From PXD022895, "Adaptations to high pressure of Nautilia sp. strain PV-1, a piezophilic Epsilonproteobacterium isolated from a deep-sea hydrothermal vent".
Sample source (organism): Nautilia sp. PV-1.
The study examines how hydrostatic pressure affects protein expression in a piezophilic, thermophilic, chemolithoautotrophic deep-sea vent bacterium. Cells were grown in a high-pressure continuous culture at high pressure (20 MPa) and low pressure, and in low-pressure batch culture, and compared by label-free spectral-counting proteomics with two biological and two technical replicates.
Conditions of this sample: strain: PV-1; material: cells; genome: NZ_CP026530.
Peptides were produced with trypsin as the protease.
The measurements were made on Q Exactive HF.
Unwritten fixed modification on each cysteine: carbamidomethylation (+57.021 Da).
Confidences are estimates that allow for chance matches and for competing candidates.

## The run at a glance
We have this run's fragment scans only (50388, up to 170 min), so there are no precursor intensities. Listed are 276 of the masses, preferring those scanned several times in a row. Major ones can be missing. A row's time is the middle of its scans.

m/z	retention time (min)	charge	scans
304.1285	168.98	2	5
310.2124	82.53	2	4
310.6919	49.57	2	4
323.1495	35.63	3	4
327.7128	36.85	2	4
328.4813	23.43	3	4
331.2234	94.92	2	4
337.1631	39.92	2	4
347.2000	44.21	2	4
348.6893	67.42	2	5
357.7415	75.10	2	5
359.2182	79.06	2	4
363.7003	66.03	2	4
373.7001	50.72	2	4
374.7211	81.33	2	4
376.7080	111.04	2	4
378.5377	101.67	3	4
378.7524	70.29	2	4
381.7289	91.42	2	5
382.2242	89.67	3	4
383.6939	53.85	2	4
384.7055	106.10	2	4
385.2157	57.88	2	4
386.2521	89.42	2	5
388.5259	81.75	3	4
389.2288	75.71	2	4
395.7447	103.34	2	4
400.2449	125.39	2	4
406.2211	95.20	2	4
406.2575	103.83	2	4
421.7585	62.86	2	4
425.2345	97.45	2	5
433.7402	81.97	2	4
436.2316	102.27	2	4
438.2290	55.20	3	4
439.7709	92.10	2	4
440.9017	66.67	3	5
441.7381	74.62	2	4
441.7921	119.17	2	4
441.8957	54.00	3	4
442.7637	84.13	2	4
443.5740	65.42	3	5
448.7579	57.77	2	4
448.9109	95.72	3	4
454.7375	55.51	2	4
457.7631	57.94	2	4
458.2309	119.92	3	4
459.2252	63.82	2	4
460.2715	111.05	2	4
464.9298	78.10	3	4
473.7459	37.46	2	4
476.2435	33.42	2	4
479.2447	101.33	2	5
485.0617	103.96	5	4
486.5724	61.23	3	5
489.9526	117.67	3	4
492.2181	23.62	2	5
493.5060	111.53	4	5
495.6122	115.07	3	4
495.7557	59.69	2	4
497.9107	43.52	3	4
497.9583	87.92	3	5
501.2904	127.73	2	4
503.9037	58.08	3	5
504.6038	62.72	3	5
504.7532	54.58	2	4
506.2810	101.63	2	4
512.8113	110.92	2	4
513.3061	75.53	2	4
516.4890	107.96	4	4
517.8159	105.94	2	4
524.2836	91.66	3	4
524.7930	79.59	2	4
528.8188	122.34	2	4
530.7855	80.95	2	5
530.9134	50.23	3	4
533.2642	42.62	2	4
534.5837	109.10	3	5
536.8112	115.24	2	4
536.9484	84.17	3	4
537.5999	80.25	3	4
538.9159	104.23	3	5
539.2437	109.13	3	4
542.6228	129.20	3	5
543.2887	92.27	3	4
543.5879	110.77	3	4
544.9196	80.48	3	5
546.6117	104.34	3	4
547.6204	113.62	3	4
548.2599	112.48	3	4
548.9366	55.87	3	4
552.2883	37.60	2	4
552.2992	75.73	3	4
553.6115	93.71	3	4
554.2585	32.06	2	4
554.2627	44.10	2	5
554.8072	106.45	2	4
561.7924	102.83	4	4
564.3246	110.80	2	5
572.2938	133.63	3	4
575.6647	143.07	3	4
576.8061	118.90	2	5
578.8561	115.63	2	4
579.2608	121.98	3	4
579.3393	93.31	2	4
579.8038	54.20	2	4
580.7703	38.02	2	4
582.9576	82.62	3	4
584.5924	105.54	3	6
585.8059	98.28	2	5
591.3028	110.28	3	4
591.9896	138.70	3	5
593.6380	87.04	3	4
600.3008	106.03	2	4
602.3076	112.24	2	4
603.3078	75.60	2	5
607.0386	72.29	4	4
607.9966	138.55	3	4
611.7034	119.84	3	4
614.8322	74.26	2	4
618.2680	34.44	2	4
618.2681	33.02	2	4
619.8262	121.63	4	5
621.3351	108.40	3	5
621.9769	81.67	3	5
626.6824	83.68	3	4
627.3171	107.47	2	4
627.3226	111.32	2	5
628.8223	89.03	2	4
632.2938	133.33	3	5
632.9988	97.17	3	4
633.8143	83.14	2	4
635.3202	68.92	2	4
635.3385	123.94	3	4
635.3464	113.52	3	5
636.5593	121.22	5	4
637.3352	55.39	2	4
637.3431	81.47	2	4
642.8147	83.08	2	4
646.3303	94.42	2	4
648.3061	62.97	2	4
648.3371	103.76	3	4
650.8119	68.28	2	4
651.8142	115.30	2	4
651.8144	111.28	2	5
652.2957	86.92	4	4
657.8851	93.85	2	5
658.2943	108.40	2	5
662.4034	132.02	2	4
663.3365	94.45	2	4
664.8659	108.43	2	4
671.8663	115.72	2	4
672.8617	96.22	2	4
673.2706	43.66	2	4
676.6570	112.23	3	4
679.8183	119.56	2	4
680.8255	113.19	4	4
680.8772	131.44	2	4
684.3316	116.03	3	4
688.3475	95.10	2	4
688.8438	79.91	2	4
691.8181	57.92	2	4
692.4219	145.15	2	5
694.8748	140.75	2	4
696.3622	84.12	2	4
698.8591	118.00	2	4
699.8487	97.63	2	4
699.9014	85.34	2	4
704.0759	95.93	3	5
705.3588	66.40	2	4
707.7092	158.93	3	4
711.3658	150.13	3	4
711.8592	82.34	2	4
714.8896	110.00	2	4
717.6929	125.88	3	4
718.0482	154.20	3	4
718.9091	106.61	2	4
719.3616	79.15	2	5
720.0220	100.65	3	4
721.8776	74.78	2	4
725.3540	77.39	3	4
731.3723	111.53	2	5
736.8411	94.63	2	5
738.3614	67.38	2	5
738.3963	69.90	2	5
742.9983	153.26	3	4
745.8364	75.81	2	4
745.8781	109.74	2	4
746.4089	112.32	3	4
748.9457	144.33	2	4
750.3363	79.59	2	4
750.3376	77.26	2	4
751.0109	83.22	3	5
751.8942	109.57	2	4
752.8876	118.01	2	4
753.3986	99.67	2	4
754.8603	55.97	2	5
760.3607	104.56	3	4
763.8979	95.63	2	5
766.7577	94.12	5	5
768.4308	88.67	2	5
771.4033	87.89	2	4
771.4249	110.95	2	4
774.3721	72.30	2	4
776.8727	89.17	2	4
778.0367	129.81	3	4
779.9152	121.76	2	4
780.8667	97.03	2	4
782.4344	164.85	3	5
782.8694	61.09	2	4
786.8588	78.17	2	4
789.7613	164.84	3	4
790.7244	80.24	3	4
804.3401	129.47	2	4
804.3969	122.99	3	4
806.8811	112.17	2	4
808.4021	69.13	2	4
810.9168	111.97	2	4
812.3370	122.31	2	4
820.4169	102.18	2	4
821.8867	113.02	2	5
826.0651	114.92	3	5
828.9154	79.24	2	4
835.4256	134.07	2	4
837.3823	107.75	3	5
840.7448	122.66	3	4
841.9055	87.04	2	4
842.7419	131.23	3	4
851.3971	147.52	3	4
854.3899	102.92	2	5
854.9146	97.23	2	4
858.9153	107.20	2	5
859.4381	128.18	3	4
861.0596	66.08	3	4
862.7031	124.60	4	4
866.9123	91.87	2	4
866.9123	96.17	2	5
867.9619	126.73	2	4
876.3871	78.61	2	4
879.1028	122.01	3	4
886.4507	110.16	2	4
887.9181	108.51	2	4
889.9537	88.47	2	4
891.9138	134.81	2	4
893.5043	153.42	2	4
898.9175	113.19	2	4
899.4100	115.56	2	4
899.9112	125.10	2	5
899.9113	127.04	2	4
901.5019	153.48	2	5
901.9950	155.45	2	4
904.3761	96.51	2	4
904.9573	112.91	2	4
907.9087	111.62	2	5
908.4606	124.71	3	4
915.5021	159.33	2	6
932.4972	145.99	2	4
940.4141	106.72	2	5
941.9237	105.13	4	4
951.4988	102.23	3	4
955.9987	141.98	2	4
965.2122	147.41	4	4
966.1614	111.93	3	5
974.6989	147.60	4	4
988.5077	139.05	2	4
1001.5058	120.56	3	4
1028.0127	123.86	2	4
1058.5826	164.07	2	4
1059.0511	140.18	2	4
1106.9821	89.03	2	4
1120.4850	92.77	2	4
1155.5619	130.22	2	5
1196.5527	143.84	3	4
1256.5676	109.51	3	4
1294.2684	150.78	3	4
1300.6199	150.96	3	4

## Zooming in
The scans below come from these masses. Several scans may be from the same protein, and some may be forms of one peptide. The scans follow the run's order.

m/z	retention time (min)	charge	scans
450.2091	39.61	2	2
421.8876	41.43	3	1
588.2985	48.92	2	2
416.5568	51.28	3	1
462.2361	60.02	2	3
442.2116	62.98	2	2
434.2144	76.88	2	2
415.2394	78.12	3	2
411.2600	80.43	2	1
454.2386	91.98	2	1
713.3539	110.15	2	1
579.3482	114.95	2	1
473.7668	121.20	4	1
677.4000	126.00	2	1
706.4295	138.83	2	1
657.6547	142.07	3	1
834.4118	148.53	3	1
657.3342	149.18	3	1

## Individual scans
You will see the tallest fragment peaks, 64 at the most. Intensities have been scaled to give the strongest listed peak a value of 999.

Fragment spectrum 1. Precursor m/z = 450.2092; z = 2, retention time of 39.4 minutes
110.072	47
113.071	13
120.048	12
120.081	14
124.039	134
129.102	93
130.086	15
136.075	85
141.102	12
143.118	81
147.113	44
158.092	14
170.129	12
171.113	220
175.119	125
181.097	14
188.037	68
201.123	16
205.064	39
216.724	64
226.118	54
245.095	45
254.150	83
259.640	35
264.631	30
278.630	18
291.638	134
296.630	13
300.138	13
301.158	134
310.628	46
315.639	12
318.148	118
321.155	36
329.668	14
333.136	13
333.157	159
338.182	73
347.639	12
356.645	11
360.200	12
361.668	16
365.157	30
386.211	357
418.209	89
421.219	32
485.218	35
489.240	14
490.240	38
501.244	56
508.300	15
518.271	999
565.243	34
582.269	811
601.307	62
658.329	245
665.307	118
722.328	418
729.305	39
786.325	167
Peptide: LGM[Oxidation]PM[Oxidation]YR
How sure: secure, 99%
From: ATP-citrate synthase (ATP-citrate (Pro-S-)-lyase) (NAMH_0714, B9L917, Nautilia profundicola)
Marked peaks: 136.075: Imm-Y | 143.118: a2 | 158.092: y1-NH3 | 171.113: b2 | 175.119: y1 | 254.150: b3-CH4SO | 259.640: y4-CH4SO++ | 291.638: y4++ | 300.138: b3-H2O | 318.148: b3 | 321.155: y2-NH3 | 333.157: y5-CH4SO++ | 338.182: y2 | 356.645: y5-NH3++ | 365.157: y5++ | 418.209: prec-CH4SO++ | 421.219: y3-CH4SO | 485.218: y3 | 518.271: y4-CH4SO | 565.243: y4-NH3 | 582.269: y4 | 665.307: y5-CH4SO | 722.328: y6-CH4SO | 729.305: y5 | 786.325: y6

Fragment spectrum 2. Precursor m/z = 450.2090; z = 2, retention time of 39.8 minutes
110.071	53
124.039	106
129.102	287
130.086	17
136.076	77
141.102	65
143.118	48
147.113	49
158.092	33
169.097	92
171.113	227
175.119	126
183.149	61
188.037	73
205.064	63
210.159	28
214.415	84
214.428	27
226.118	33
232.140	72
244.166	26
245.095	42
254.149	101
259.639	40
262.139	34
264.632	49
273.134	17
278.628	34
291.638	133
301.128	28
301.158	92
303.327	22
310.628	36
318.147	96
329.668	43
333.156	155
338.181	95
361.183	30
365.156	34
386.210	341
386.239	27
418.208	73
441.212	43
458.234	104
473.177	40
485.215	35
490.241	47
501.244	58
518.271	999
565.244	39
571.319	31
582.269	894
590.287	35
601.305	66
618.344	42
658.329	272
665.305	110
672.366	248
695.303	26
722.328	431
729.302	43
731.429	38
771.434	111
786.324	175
The same precursor as scan 1 and at about the same time. Recurring here: that scan's y1, y2, y3, y4, y4++, y5, y5++ and y6.
Peptide: LGM[Oxidation]PM[Oxidation]YR
How sure: secure, 99%
From: ATP-citrate synthase (ATP-citrate (Pro-S-)-lyase) (NAMH_0714, B9L917, Nautilia profundicola)
Marked peaks: 136.076: Imm-Y | 143.118: a2 | 158.092: y1-NH3 | 171.113: b2 | 175.119: y1 | 254.149: b3-CH4SO | 259.639: y4-CH4SO++ | 291.638: y4++ | 318.147: b3 | 333.156: y5-CH4SO++ | 338.181: y2 | 365.156: y5++ | 418.208: prec-CH4SO++ | 485.215: y3 | 518.271: y4-CH4SO | 565.244: y4-NH3 | 582.269: y4 | 665.305: y5-CH4SO | 722.328: y6-CH4SO | 729.302: y5 | 786.324: y6

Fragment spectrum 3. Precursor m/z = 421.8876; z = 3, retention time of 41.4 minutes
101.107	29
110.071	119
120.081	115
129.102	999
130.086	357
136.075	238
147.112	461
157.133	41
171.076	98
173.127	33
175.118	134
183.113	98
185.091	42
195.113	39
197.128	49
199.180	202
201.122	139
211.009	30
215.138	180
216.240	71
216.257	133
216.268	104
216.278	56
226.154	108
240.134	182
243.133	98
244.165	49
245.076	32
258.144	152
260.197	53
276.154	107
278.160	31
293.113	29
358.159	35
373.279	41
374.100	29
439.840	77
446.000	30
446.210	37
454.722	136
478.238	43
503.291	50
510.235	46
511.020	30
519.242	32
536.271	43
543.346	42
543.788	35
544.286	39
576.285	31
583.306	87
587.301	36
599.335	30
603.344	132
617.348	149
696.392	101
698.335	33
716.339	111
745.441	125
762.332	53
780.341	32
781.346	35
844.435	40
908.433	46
Peptide: ILEKEDM[Oxidation]IEK
How sure: secure, 99%
From: Uncharacterized protein (NAMH_0349, B9L814, Nautilia profundicola)
Marked peaks: 101.107: Imm-K | 129.102: y1-H2O | 130.086: y1-NH3 | 147.112: y1 | 199.180: a2 | 258.144: y2-H2O | 276.154: y2 | 446.210: y7-NH3++ | 454.722: y7++ | 510.235: y8-H2O++ | 519.242: y8++ | 536.271: y4 | 587.301: y5-CH4SO | 716.339: y6-CH4SO | 762.332: y6-H2O | 780.341: y6 | 844.435: y7-CH4SO | 908.433: y7

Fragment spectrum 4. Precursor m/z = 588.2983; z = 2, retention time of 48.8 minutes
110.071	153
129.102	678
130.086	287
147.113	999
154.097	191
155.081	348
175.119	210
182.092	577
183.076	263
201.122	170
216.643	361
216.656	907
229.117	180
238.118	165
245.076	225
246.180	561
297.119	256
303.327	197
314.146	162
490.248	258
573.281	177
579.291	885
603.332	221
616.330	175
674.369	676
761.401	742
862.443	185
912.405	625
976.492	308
Peptide: QANTSALDEVK
How sure: secure, 99%
From: Protein-export membrane protein SecG (NAMH_0070, B9L7A4, Nautilia profundicola)
Marked peaks: 129.102: y1-H2O | 130.086: y1-NH3 | 147.113: y1 | 182.092: b2-H2O | 183.076: b2-NH3 | 201.122: internal LD-CO | 229.117: internal LD | 245.076: internal DE | 246.180: y2 | 297.119: b3-NH3 | 314.146: b3 | 490.248: y4 | 579.291: prec-H2O++ | 603.332: y5 | 674.369: y6 | 761.401: y7 | 862.443: y8 | 912.405: b9-H2O | 976.492: y9

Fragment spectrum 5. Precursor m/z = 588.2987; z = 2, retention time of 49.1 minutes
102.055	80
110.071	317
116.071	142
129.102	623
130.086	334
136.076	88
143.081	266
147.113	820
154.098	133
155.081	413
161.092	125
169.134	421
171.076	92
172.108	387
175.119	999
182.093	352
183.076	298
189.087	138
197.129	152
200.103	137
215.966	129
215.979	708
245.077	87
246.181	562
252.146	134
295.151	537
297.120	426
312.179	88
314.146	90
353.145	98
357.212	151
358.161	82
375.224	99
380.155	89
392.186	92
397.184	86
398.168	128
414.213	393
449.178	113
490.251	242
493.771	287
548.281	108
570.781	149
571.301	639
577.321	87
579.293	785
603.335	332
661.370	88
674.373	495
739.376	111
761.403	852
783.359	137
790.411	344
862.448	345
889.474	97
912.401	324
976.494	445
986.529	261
Same precursor as scan 4 and at about the same time. Recurring here: that scan's y1, y2, y4, y5, y6, y7, y8 and y9.
Peptide: QANTSALDEVK
How sure: secure, 99%
From: Protein-export membrane protein SecG (NAMH_0070, B9L7A4, Nautilia profundicola)
Marked peaks: 102.055: Imm-E | 129.102: y1-H2O | 130.086: y1-NH3 | 147.113: y1 | 161.092: internal TS-CO | 171.076: internal TS-H2O | 172.108: a2 | 182.093: b2-H2O | 183.076: b2-NH3 | 189.087: internal TS | 200.103: b2 | 245.077: internal DE | 246.181: y2 | 297.120: b3-NH3 | 314.146: b3 | 357.212: y3-H2O | 358.161: internal LDE | 375.224: y3 | 397.184: b4-H2O | 398.168: b4-NH3 | 490.251: y4 | 579.293: prec-H2O++ | 603.335: y5 | 674.373: y6 | 761.403: y7 | 783.359: b8-H2O | 862.448: y8 | 912.401: b9-H2O | 976.494: y9

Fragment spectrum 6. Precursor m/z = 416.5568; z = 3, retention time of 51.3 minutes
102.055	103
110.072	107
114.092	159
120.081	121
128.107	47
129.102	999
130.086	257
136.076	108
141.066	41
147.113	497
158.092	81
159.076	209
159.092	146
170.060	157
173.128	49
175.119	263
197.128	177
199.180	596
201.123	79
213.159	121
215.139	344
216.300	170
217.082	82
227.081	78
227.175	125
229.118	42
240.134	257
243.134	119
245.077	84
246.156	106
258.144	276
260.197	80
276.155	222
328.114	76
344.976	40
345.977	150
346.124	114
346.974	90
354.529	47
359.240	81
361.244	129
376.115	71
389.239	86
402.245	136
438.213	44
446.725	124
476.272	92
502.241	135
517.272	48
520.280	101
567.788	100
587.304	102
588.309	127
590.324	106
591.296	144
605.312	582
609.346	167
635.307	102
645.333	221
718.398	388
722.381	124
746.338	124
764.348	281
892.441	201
Compared with scan 3, the neutral mass is about 15.99 Da lighter. Shared peaks include that scan's y1 and y2. Shifted by that mass, divided by the ion's charge: scan 3's y4 to 520.280, y6 to 764.348, y7 to 892.441, y7++ to 446.725.
Peptide: ILEKEDMIEK
How sure: secure, 99%
From: Uncharacterized protein (NAMH_0349, B9L814, Nautilia profundicola)
Marked peaks: 102.055: Imm-E | 129.102: y1-H2O | 130.086: y1-NH3 | 147.113: y1 | 199.180: a2 | 227.175: b2 | 258.144: y2-H2O | 276.155: y2 | 376.115: internal EDM | 389.239: y3 | 438.213: y7-NH3++ | 446.725: y7++ | 502.241: y8-H2O++ | 520.280: y4 | 567.788: y9++ | 635.307: y5 | 746.338: y6-H2O | 764.348: y6 | 892.441: y7

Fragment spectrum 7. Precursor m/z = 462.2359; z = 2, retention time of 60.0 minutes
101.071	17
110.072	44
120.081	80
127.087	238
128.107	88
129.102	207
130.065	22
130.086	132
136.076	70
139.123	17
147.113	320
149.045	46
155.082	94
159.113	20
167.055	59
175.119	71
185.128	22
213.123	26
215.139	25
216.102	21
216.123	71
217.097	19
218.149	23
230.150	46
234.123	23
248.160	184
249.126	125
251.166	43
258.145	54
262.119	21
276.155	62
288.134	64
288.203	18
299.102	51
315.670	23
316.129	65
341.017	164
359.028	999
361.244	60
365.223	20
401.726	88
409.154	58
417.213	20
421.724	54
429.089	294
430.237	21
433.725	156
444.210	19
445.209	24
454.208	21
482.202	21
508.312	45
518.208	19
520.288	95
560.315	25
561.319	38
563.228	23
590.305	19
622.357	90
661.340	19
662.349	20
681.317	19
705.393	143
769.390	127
Peptide: GPM[Oxidation]NFLTK
How sure: secure, 99%
From: Protein-export membrane protein SecG (NAMH_0070, B9L7A4, Nautilia profundicola)
Marked peaks: 120.081: Imm-F | 127.087: a2 | 129.102: y1-H2O | 130.086: y1-NH3 | 147.113: y1 | 155.082: b2 | 230.150: y2-H2O | 248.160: y2 | 361.244: y3 | 401.726: y7-CH4SO++ | 409.154: internal M[Oxidation]NF | 430.237: prec-CH4SO++ | 433.725: y7++ | 508.312: y4 | 563.228: b5 | 622.357: y5 | 705.393: y6-CH4SO | 769.390: y6

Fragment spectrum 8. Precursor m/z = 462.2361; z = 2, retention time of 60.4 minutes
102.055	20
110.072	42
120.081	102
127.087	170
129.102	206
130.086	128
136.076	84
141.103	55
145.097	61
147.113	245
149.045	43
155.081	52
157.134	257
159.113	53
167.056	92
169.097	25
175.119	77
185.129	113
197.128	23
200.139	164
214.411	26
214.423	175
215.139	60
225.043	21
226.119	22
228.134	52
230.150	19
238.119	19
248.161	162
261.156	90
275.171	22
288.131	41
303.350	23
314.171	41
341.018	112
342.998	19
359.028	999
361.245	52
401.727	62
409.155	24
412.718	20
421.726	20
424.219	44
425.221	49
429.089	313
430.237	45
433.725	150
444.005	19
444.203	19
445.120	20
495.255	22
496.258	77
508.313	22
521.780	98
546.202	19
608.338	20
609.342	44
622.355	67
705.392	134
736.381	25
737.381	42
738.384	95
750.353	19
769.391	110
Same precursor as scan 7 and at about the same time. Recurring here: scan 7's b2, y1, y2, y3, y4, y5, y6 and y7++.
Peptide: GPM[Oxidation]NFLTK
How sure: secure, 99%
From: Protein-export membrane protein SecG (NAMH_0070, B9L7A4, Nautilia profundicola)
Marked peaks: 120.081: Imm-F | 127.087: a2 | 129.102: y1-H2O | 130.086: y1-NH3 | 147.113: y1 | 155.081: b2 | 230.150: y2-H2O | 238.119: b3-CH4SO | 248.161: y2 | 361.245: y3 | 401.727: y7-CH4SO++ | 409.155: internal M[Oxidation]NF | 430.237: prec-CH4SO++ | 433.725: y7++ | 508.313: y4 | 546.202: b5-NH3 | 622.355: y5 | 705.392: y6-CH4SO | 769.391: y6

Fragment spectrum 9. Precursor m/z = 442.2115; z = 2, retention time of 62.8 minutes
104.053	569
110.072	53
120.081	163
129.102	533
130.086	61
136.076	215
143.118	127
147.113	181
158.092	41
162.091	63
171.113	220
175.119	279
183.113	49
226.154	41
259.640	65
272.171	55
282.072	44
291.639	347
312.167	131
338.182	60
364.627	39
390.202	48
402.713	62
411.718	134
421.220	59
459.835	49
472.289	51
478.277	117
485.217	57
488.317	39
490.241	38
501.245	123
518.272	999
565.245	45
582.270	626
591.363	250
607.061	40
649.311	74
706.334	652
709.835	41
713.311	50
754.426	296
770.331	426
Against scan 2, the neutral mass is about 16.00 Da lighter. The peaks in common include scan 2's b2, y1, y2, y3, y4 and y4++. Shifted by that mass: that scan's y5 to 713.311, y6 to 770.331.
Peptide: LGMPM[Oxidation]YR
How sure: secure, 99%
From: ATP-citrate synthase (ATP-citrate (Pro-S-)-lyase) (NAMH_0714, B9L917, Nautilia profundicola)
Marked peaks: 104.053: Imm-M | 136.076: Imm-Y | 143.118: a2 | 158.092: y1-NH3 | 171.113: b2 | 175.119: y1 | 259.640: y4-CH4SO++ | 291.639: y4++ | 338.182: y2 | 421.220: y3-CH4SO | 485.217: y3 | 518.272: y4-CH4SO | 565.245: y4-NH3 | 582.270: y4 | 649.311: y5-CH4SO | 706.334: y6-CH4SO | 713.311: y5 | 770.331: y6

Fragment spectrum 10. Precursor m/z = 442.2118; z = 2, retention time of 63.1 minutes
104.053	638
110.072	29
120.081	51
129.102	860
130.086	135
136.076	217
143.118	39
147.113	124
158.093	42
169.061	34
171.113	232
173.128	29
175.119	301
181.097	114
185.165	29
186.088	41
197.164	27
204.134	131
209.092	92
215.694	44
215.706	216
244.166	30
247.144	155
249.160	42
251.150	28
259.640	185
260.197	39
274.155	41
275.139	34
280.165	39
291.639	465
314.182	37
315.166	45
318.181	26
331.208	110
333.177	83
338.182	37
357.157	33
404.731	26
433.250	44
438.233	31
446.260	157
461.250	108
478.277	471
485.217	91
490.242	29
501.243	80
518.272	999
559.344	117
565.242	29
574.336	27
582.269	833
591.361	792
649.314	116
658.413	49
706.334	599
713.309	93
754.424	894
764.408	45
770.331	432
The same precursor as scan 9 and at about the same time. Shared peaks include scan 9's b2, y1, y2, y3, y4, y4++, y5 and y6.
Peptide: LGMPM[Oxidation]YR
How sure: secure, 99%
From: ATP-citrate synthase (ATP-citrate (Pro-S-)-lyase) (NAMH_0714, B9L917, Nautilia profundicola)
Marked peaks: 104.053: Imm-M | 136.076: Imm-Y | 143.118: a2 | 158.093: y1-NH3 | 171.113: b2 | 175.119: y1 | 259.640: y4-CH4SO++ | 274.155: a3 | 291.639: y4++ | 338.182: y2 | 357.157: y5++ | 485.217: y3 | 518.272: y4-CH4SO | 565.242: y4-NH3 | 582.269: y4 | 649.314: y5-CH4SO | 706.334: y6-CH4SO | 713.309: y5 | 770.331: y6
Likely also present: KYIFGVR (2+), giving 331.208: y3 | 478.277: y4 | 591.361: y5 | 754.424: y6

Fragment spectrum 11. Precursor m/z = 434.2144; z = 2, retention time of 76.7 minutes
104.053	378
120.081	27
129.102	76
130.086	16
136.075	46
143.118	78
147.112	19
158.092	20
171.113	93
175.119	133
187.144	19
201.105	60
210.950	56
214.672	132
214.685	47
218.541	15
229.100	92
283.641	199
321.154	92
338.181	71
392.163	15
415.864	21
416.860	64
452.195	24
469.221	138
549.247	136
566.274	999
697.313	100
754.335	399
Compared with scan 9, the neutral mass is about 15.99 Da lighter. Shared peaks include scan 9's b2, y1 and y2. Shifted by that mass, divided by the ion's charge: scan 9's y3 to 469.221, y4 to 566.274, y4++ to 283.641, y5 to 697.313, y6 to 754.335.
Peptide: LGMPMYR
How sure: secure, 99%
From: ATP-citrate synthase (ATP-citrate (Pro-S-)-lyase) (NAMH_0714, B9L917, Nautilia profundicola)
Marked peaks: 104.053: Imm-M | 136.075: Imm-Y | 143.118: a2 | 158.092: y1-NH3 | 171.113: b2 | 175.119: y1 | 201.105: internal MP-CO | 229.100: internal MP | 283.641: y4++ | 321.154: y2-NH3 | 338.181: y2 | 392.163: internal PMY | 452.195: y3-NH3 | 469.221: y3 | 549.247: y4-NH3 | 566.274: y4 | 697.313: y5 | 754.335: y6

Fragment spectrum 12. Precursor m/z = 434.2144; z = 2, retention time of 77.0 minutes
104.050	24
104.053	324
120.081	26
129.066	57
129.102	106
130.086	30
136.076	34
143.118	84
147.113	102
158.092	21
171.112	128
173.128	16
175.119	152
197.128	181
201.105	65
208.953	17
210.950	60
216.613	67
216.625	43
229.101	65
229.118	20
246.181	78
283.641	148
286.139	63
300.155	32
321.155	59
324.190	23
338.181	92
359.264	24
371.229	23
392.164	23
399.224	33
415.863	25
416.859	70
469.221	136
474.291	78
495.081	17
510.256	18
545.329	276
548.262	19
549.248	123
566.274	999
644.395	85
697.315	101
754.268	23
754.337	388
The same precursor as scan 11 and at about the same time. Recurring here: scan 11's b2, y1, y2, y3, y4, y4++, y5 and y6.
Peptide: LGMPMYR
How sure: secure, 99%
From: ATP-citrate synthase (ATP-citrate (Pro-S-)-lyase) (NAMH_0714, B9L917, Nautilia profundicola)
Marked peaks: 104.053: Imm-M | 136.076: Imm-Y | 143.118: a2 | 158.092: y1-NH3 | 171.112: b2 | 175.119: y1 | 201.105: internal MP-CO | 229.101: internal MP | 283.641: y4++ | 321.155: y2-NH3 | 338.181: y2 | 392.164: internal PMY | 469.221: y3 | 548.262: y4-H2O | 549.248: y4-NH3 | 566.274: y4 | 697.315: y5 | 754.337: y6

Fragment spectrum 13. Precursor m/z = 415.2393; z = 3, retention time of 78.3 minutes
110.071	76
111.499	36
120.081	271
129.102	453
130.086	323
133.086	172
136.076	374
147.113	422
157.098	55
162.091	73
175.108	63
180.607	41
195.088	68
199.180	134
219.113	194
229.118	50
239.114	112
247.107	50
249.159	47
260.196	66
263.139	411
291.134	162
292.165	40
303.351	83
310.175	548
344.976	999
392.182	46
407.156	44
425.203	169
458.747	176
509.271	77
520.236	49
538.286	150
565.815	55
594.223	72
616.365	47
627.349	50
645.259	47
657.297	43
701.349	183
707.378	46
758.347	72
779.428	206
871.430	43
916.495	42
Peptide: ILTHYENIIK
How sure: secure, 99%
From: Uncharacterized protein (NAMH_1096, B9LA35, Nautilia profundicola)
Marked peaks: 110.071: Imm-H | 129.102: y1-H2O | 130.086: y1-NH3 | 136.076: Imm-Y | 147.113: y1 | 199.180: a2 | 260.196: y2 | 407.156: internal YEN | 458.747: y7++ | 509.271: y8++ | 520.236: internal YENI | 565.815: y9++ | 616.365: y5 | 779.428: y6 | 871.430: b7 | 916.495: y7

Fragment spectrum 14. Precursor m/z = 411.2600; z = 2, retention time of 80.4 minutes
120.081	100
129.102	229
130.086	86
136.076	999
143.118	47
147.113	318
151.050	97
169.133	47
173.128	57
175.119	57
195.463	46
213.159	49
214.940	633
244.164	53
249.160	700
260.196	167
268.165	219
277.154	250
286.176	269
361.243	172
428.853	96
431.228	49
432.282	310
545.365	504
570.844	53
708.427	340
Peptide: LYTLALK
How sure: favoured, 70%
From: Uncharacterized protein (NAMH_1096, B9LA35, Nautilia profundicola), if the peptide is right
Marked peaks: 129.102: y1-H2O | 130.086: y1-NH3 | 136.076: Imm-Y | 147.113: y1 | 249.160: a2 | 260.196: y2 | 268.165: internal TLA-H2O | 277.154: b2 | 286.176: internal TLA | 545.365: y5 | 708.427: y6

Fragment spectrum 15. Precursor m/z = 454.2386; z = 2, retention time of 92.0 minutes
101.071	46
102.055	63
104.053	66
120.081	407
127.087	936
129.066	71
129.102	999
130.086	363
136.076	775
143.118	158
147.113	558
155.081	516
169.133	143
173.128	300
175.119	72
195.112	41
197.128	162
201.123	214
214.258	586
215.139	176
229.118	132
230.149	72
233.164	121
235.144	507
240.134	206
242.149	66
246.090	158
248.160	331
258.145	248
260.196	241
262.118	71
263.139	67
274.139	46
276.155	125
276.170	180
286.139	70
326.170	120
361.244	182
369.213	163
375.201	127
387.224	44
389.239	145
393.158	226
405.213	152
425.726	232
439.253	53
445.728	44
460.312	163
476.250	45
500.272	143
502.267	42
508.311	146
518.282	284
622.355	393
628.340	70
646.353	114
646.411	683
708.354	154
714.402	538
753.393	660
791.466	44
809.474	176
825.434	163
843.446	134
Relative to scan 7, the neutral mass is about 15.99 Da lighter. Shared peaks include that scan's b2, y1, y2, y3, y4 and y5. Moved by the same mass, divided by the ion's charge: that scan's y6 to 753.393, y7++ to 425.726.
Peptide: GPMNFLTK
How sure: secure, 99%
From: Protein-export membrane protein SecG (NAMH_0070, B9L7A4, Nautilia profundicola)
Marked peaks: 104.053: Imm-M | 120.081: Imm-F | 127.087: a2 | 129.102: y1-H2O | 130.086: y1-NH3 | 147.113: y1 | 155.081: b2 | 230.149: y2-H2O | 248.160: y2 | 361.244: y3 | 375.201: internal NFL | 393.158: internal MNF | 425.726: y7++ | 445.728: prec-NH3++ | 476.250: internal NFLT | 508.311: y4 | 622.355: y5 | 753.393: y6

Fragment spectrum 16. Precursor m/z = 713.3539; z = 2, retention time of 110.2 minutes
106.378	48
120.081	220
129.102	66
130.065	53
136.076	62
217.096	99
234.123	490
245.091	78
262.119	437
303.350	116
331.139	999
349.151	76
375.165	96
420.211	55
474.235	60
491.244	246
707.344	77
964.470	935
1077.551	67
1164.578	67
Peptide: NFSIPYNVATDGK
How sure: probable, 90%
From: Amidohydrolase (NAMH_1355, B9L5W0, Nautilia profundicola)
Marked peaks: 120.081: Imm-F | 129.102: y1-H2O | 136.076: Imm-Y | 234.123: a2 | 245.091: b2-NH3 | 262.119: b2 | 331.139: b3-H2O | 349.151: b3 | 375.165: internal PYN | 420.211: y4 | 474.235: y9-NH3++ | 491.244: y5 | 964.470: y9 | 1077.551: y10 | 1164.578: y11

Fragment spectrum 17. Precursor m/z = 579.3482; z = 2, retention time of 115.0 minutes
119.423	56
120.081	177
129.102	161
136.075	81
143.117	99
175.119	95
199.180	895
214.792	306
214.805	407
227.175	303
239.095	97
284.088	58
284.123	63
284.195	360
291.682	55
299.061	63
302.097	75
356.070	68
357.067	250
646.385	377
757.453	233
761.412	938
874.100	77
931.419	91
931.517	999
Peptide: unidentified

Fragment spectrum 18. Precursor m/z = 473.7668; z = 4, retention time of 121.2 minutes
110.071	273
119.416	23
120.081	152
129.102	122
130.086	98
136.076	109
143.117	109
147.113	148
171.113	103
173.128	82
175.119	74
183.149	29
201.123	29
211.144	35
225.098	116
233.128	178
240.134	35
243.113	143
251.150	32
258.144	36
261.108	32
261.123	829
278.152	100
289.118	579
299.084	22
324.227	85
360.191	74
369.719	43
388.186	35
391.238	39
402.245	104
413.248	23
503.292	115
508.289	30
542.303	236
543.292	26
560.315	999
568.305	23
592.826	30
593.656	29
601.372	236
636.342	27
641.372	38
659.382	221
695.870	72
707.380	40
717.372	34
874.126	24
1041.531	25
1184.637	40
Peptide: IGLSIHSPYSVHPILMK
How sure: secure, 98%
From: Amidohydrolase (NAMH_1355, B9L5W0, Nautilia profundicola)
Marked peaks: 110.071: Imm-H | 129.102: y1-H2O | 130.086: y1-NH3 | 136.076: Imm-Y | 143.117: a2 | 147.113: y1 | 171.113: b2 | 240.134: internal GLS-H2O | 258.144: internal GLS | 261.123: y2-NH3 | 278.152: y2 | 324.227: internal PIL | 369.719: y6++ | 391.238: y3 | 592.826: y10++ | 593.656: y16+++ | 601.372: y5 | 636.342: y11++ | 695.870: y12-H2O++ | 1184.637: y10

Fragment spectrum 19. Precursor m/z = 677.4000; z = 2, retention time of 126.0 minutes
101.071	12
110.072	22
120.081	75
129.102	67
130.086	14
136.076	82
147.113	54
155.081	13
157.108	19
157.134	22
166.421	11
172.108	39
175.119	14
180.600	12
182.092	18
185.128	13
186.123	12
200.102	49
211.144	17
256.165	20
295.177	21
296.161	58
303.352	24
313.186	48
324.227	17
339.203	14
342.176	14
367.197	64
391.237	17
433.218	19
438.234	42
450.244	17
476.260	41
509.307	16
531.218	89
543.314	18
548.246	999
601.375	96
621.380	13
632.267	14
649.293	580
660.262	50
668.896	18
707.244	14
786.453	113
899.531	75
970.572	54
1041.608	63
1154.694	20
Peptide: QALAAIGQPLLMK
How sure: secure, 99%
From: Glutamate 5-kinase (proB, B9L604, Nautilia profundicola)
Marked peaks: 101.071: a1 | 129.102: y1-H2O | 130.086: y1-NH3 | 147.113: y1 | 172.108: a2 | 182.092: b2-H2O | 200.102: b2 | 256.165: internal ALA | 295.177: b3-H2O | 296.161: b3-NH3 | 313.186: b3 | 324.227: internal PLL | 339.203: internal QPL | 367.197: b4-NH3 | 391.237: y3 | 438.234: b5-NH3 | 601.375: y5 | 786.453: y7 | 899.531: y8 | 970.572: y9 | 1041.608: y10 | 1154.694: y11

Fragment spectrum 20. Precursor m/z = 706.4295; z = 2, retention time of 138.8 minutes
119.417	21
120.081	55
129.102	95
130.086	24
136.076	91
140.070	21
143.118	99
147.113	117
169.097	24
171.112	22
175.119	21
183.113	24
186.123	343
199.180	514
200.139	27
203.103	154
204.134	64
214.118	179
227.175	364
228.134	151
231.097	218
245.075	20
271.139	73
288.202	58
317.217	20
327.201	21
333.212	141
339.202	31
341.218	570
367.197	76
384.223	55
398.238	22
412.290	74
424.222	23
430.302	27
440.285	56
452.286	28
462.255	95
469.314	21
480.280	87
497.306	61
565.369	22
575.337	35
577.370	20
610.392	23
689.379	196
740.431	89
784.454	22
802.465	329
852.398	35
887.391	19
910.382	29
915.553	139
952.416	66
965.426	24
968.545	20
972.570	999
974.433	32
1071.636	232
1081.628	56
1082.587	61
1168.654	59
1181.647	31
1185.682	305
Peptide: LLNVGLLNLESVK
How sure: secure, 99%
From: Amidohydrolase (NAMH_1355, B9L5W0, Nautilia profundicola)
Marked peaks: 129.102: y1-H2O | 130.086: y1-NH3 | 143.118: internal GL-CO | 147.113: y1 | 171.112: internal GL | 186.123: internal NV-CO | 199.180: a2 | 200.139: internal LN-CO | 214.118: internal NV | 227.175: b2 | 228.134: internal LN | 271.139: internal NVG | 327.201: internal LNV | 333.212: y3 | 341.218: b3 | 384.223: internal LNVG | 398.238: internal GLLN | 412.290: a4 | 440.285: b4 | 462.255: y4 | 469.314: a5 | 480.280: b5-NH3 | 497.306: b5 | 575.337: y5 | 610.392: b6 | 689.379: y6 | 784.454: y7-H2O | 802.465: y7 | 915.553: y8 | 972.570: y9 | 1071.636: y10 | 1168.654: y11-NH3 | 1185.682: y11

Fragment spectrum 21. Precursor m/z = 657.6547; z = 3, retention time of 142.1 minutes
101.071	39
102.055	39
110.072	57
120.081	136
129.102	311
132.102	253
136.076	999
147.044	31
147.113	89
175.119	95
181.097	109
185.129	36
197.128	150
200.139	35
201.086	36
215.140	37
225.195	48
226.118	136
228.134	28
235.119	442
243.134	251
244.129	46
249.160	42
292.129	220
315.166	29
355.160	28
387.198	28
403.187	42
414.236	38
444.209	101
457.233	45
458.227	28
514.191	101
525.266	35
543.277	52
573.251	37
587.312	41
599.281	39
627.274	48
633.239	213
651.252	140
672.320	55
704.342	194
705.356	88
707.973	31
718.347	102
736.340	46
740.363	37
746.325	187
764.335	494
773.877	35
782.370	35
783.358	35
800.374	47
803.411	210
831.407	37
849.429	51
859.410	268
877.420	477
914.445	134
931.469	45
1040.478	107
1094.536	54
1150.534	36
Peptide: HPWDDILYQVDKAEEL
How sure: secure, 99%
From: ATP-citrate synthase (ATP-citrate (Pro-S-)-lyase) (NAMH_0714, B9L917, Nautilia profundicola)
Marked peaks: 101.071: Imm-Q | 102.055: Imm-E | 110.072: Imm-H | 132.102: y1 | 136.076: Imm-Y | 200.139: internal KA | 201.086: internal AE | 228.134: internal QV | 235.119: b2 | 243.134: y2-H2O | 244.129: internal DK | 292.129: internal YQ | 315.166: internal DKA | 403.187: b3-H2O | 414.236: internal VDKA | 444.209: internal DKAE | 457.233: y8-H2O++ | 458.227: internal KAEE | 514.191: internal PWDD | 627.274: internal PWDDI | 633.239: b5-H2O | 651.252: b5 | 704.342: y6 | 736.340: a6 | 740.363: internal PWDDIL | 746.325: b6-H2O | 764.335: b6 | 803.411: y7 | 849.429: a7 | 859.410: b7-H2O | 877.420: b7 | 914.445: y8-NH3 | 931.469: y8 | 1040.478: b8 | 1094.536: y9 | 1150.534: b9-H2O

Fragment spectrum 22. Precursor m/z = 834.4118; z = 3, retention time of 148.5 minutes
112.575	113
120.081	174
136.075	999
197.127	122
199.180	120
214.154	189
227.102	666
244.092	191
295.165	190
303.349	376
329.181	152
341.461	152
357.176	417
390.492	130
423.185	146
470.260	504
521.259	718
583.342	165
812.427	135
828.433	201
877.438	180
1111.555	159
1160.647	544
Peptide: unidentified

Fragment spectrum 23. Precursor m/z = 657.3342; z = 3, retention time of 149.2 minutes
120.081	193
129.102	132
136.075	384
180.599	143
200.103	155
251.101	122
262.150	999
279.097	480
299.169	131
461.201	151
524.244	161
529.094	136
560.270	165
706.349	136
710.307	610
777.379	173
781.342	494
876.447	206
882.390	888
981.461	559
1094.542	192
Peptide: YDVTVAQVLVTAADFDSR
How sure: secure, 99%
From: Glutamate 5-kinase (proB, B9L604, Nautilia profundicola)
Marked peaks: 120.081: Imm-F | 136.075: Imm-Y | 200.103: internal AQ | 251.101: a2 | 262.150: y2 | 279.097: b2 | 299.169: internal VAQ | 461.201: b4-H2O | 524.244: y4 | 560.270: b5-H2O | 710.307: y6 | 777.379: b7 | 781.342: y7 | 876.447: b8 | 882.390: y8 | 981.461: y9 | 1094.542: y10

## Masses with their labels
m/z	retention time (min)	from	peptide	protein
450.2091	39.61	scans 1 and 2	LGM[Oxidation]PM[Oxidation]YR	ATP-citrate synthase (ATP-citrate (Pro-S-)-lyase) (B9L917)
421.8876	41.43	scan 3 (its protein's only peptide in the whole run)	ILEKEDM[Oxidation]IEK	Uncharacterized protein (B9L814) (rests on one peptide)
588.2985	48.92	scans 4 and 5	QANTSALDEVK	Protein-export membrane protein SecG (B9L7A4)
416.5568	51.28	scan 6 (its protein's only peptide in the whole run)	ILEKEDMIEK	Uncharacterized protein (B9L814) (rests on one peptide)
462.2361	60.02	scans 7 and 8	GPM[Oxidation]NFLTK	Protein-export membrane protein SecG (B9L7A4)
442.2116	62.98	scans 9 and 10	LGMPM[Oxidation]YR	ATP-citrate synthase (ATP-citrate (Pro-S-)-lyase) (B9L917)
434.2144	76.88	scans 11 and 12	LGMPMYR	ATP-citrate synthase (ATP-citrate (Pro-S-)-lyase) (B9L917)
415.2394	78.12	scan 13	ILTHYENIIK	Uncharacterized protein (B9LA35)
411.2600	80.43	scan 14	LYTLALK (uncertain)	Uncharacterized protein (B9LA35), if the peptide is right
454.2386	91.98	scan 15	GPMNFLTK	Protein-export membrane protein SecG (B9L7A4)
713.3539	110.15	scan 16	NFSIPYNVATDGK	Amidohydrolase (B9L5W0)
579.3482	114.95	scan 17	no label	-
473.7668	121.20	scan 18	IGLSIHSPYSVHPILMK	Amidohydrolase (B9L5W0)
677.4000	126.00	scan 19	QALAAIGQPLLMK	proB
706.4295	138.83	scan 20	LLNVGLLNLESVK	Amidohydrolase (B9L5W0)
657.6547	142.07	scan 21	HPWDDILYQVDKAEEL	ATP-citrate synthase (ATP-citrate (Pro-S-)-lyase) (B9L917)
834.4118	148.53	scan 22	no label	-
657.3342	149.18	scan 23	YDVTVAQVLVTAADFDSR	proB

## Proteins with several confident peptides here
- Scans 1, 2, 9, 10, 11, 12 and 21: 2 peptides of ATP-citrate synthase (ATP-citrate (Pro-S-)-lyase) (NAMH_0714, B9L917, Nautilia profundicola). These scans cover residues 593-615 of its 615 residues.
- Scans 4, 5, 7, 8 and 15: 2 peptides of Protein-export membrane protein SecG (NAMH_0070, B9L7A4, Nautilia profundicola). These scans cover residues 45-52 and 75-85 of its 107 residues.
- Scans 16, 18 and 20: 3 peptides of Amidohydrolase (NAMH_1355, B9L5W0, Nautilia profundicola). These scans cover residues 173-189 and 284-309 of its 404 residues.
- Scans 19 and 23: 2 peptides of Glutamate 5-kinase (proB, B9L604, Nautilia profundicola). These scans cover residues 65-77 and 86-103 of its 252 residues.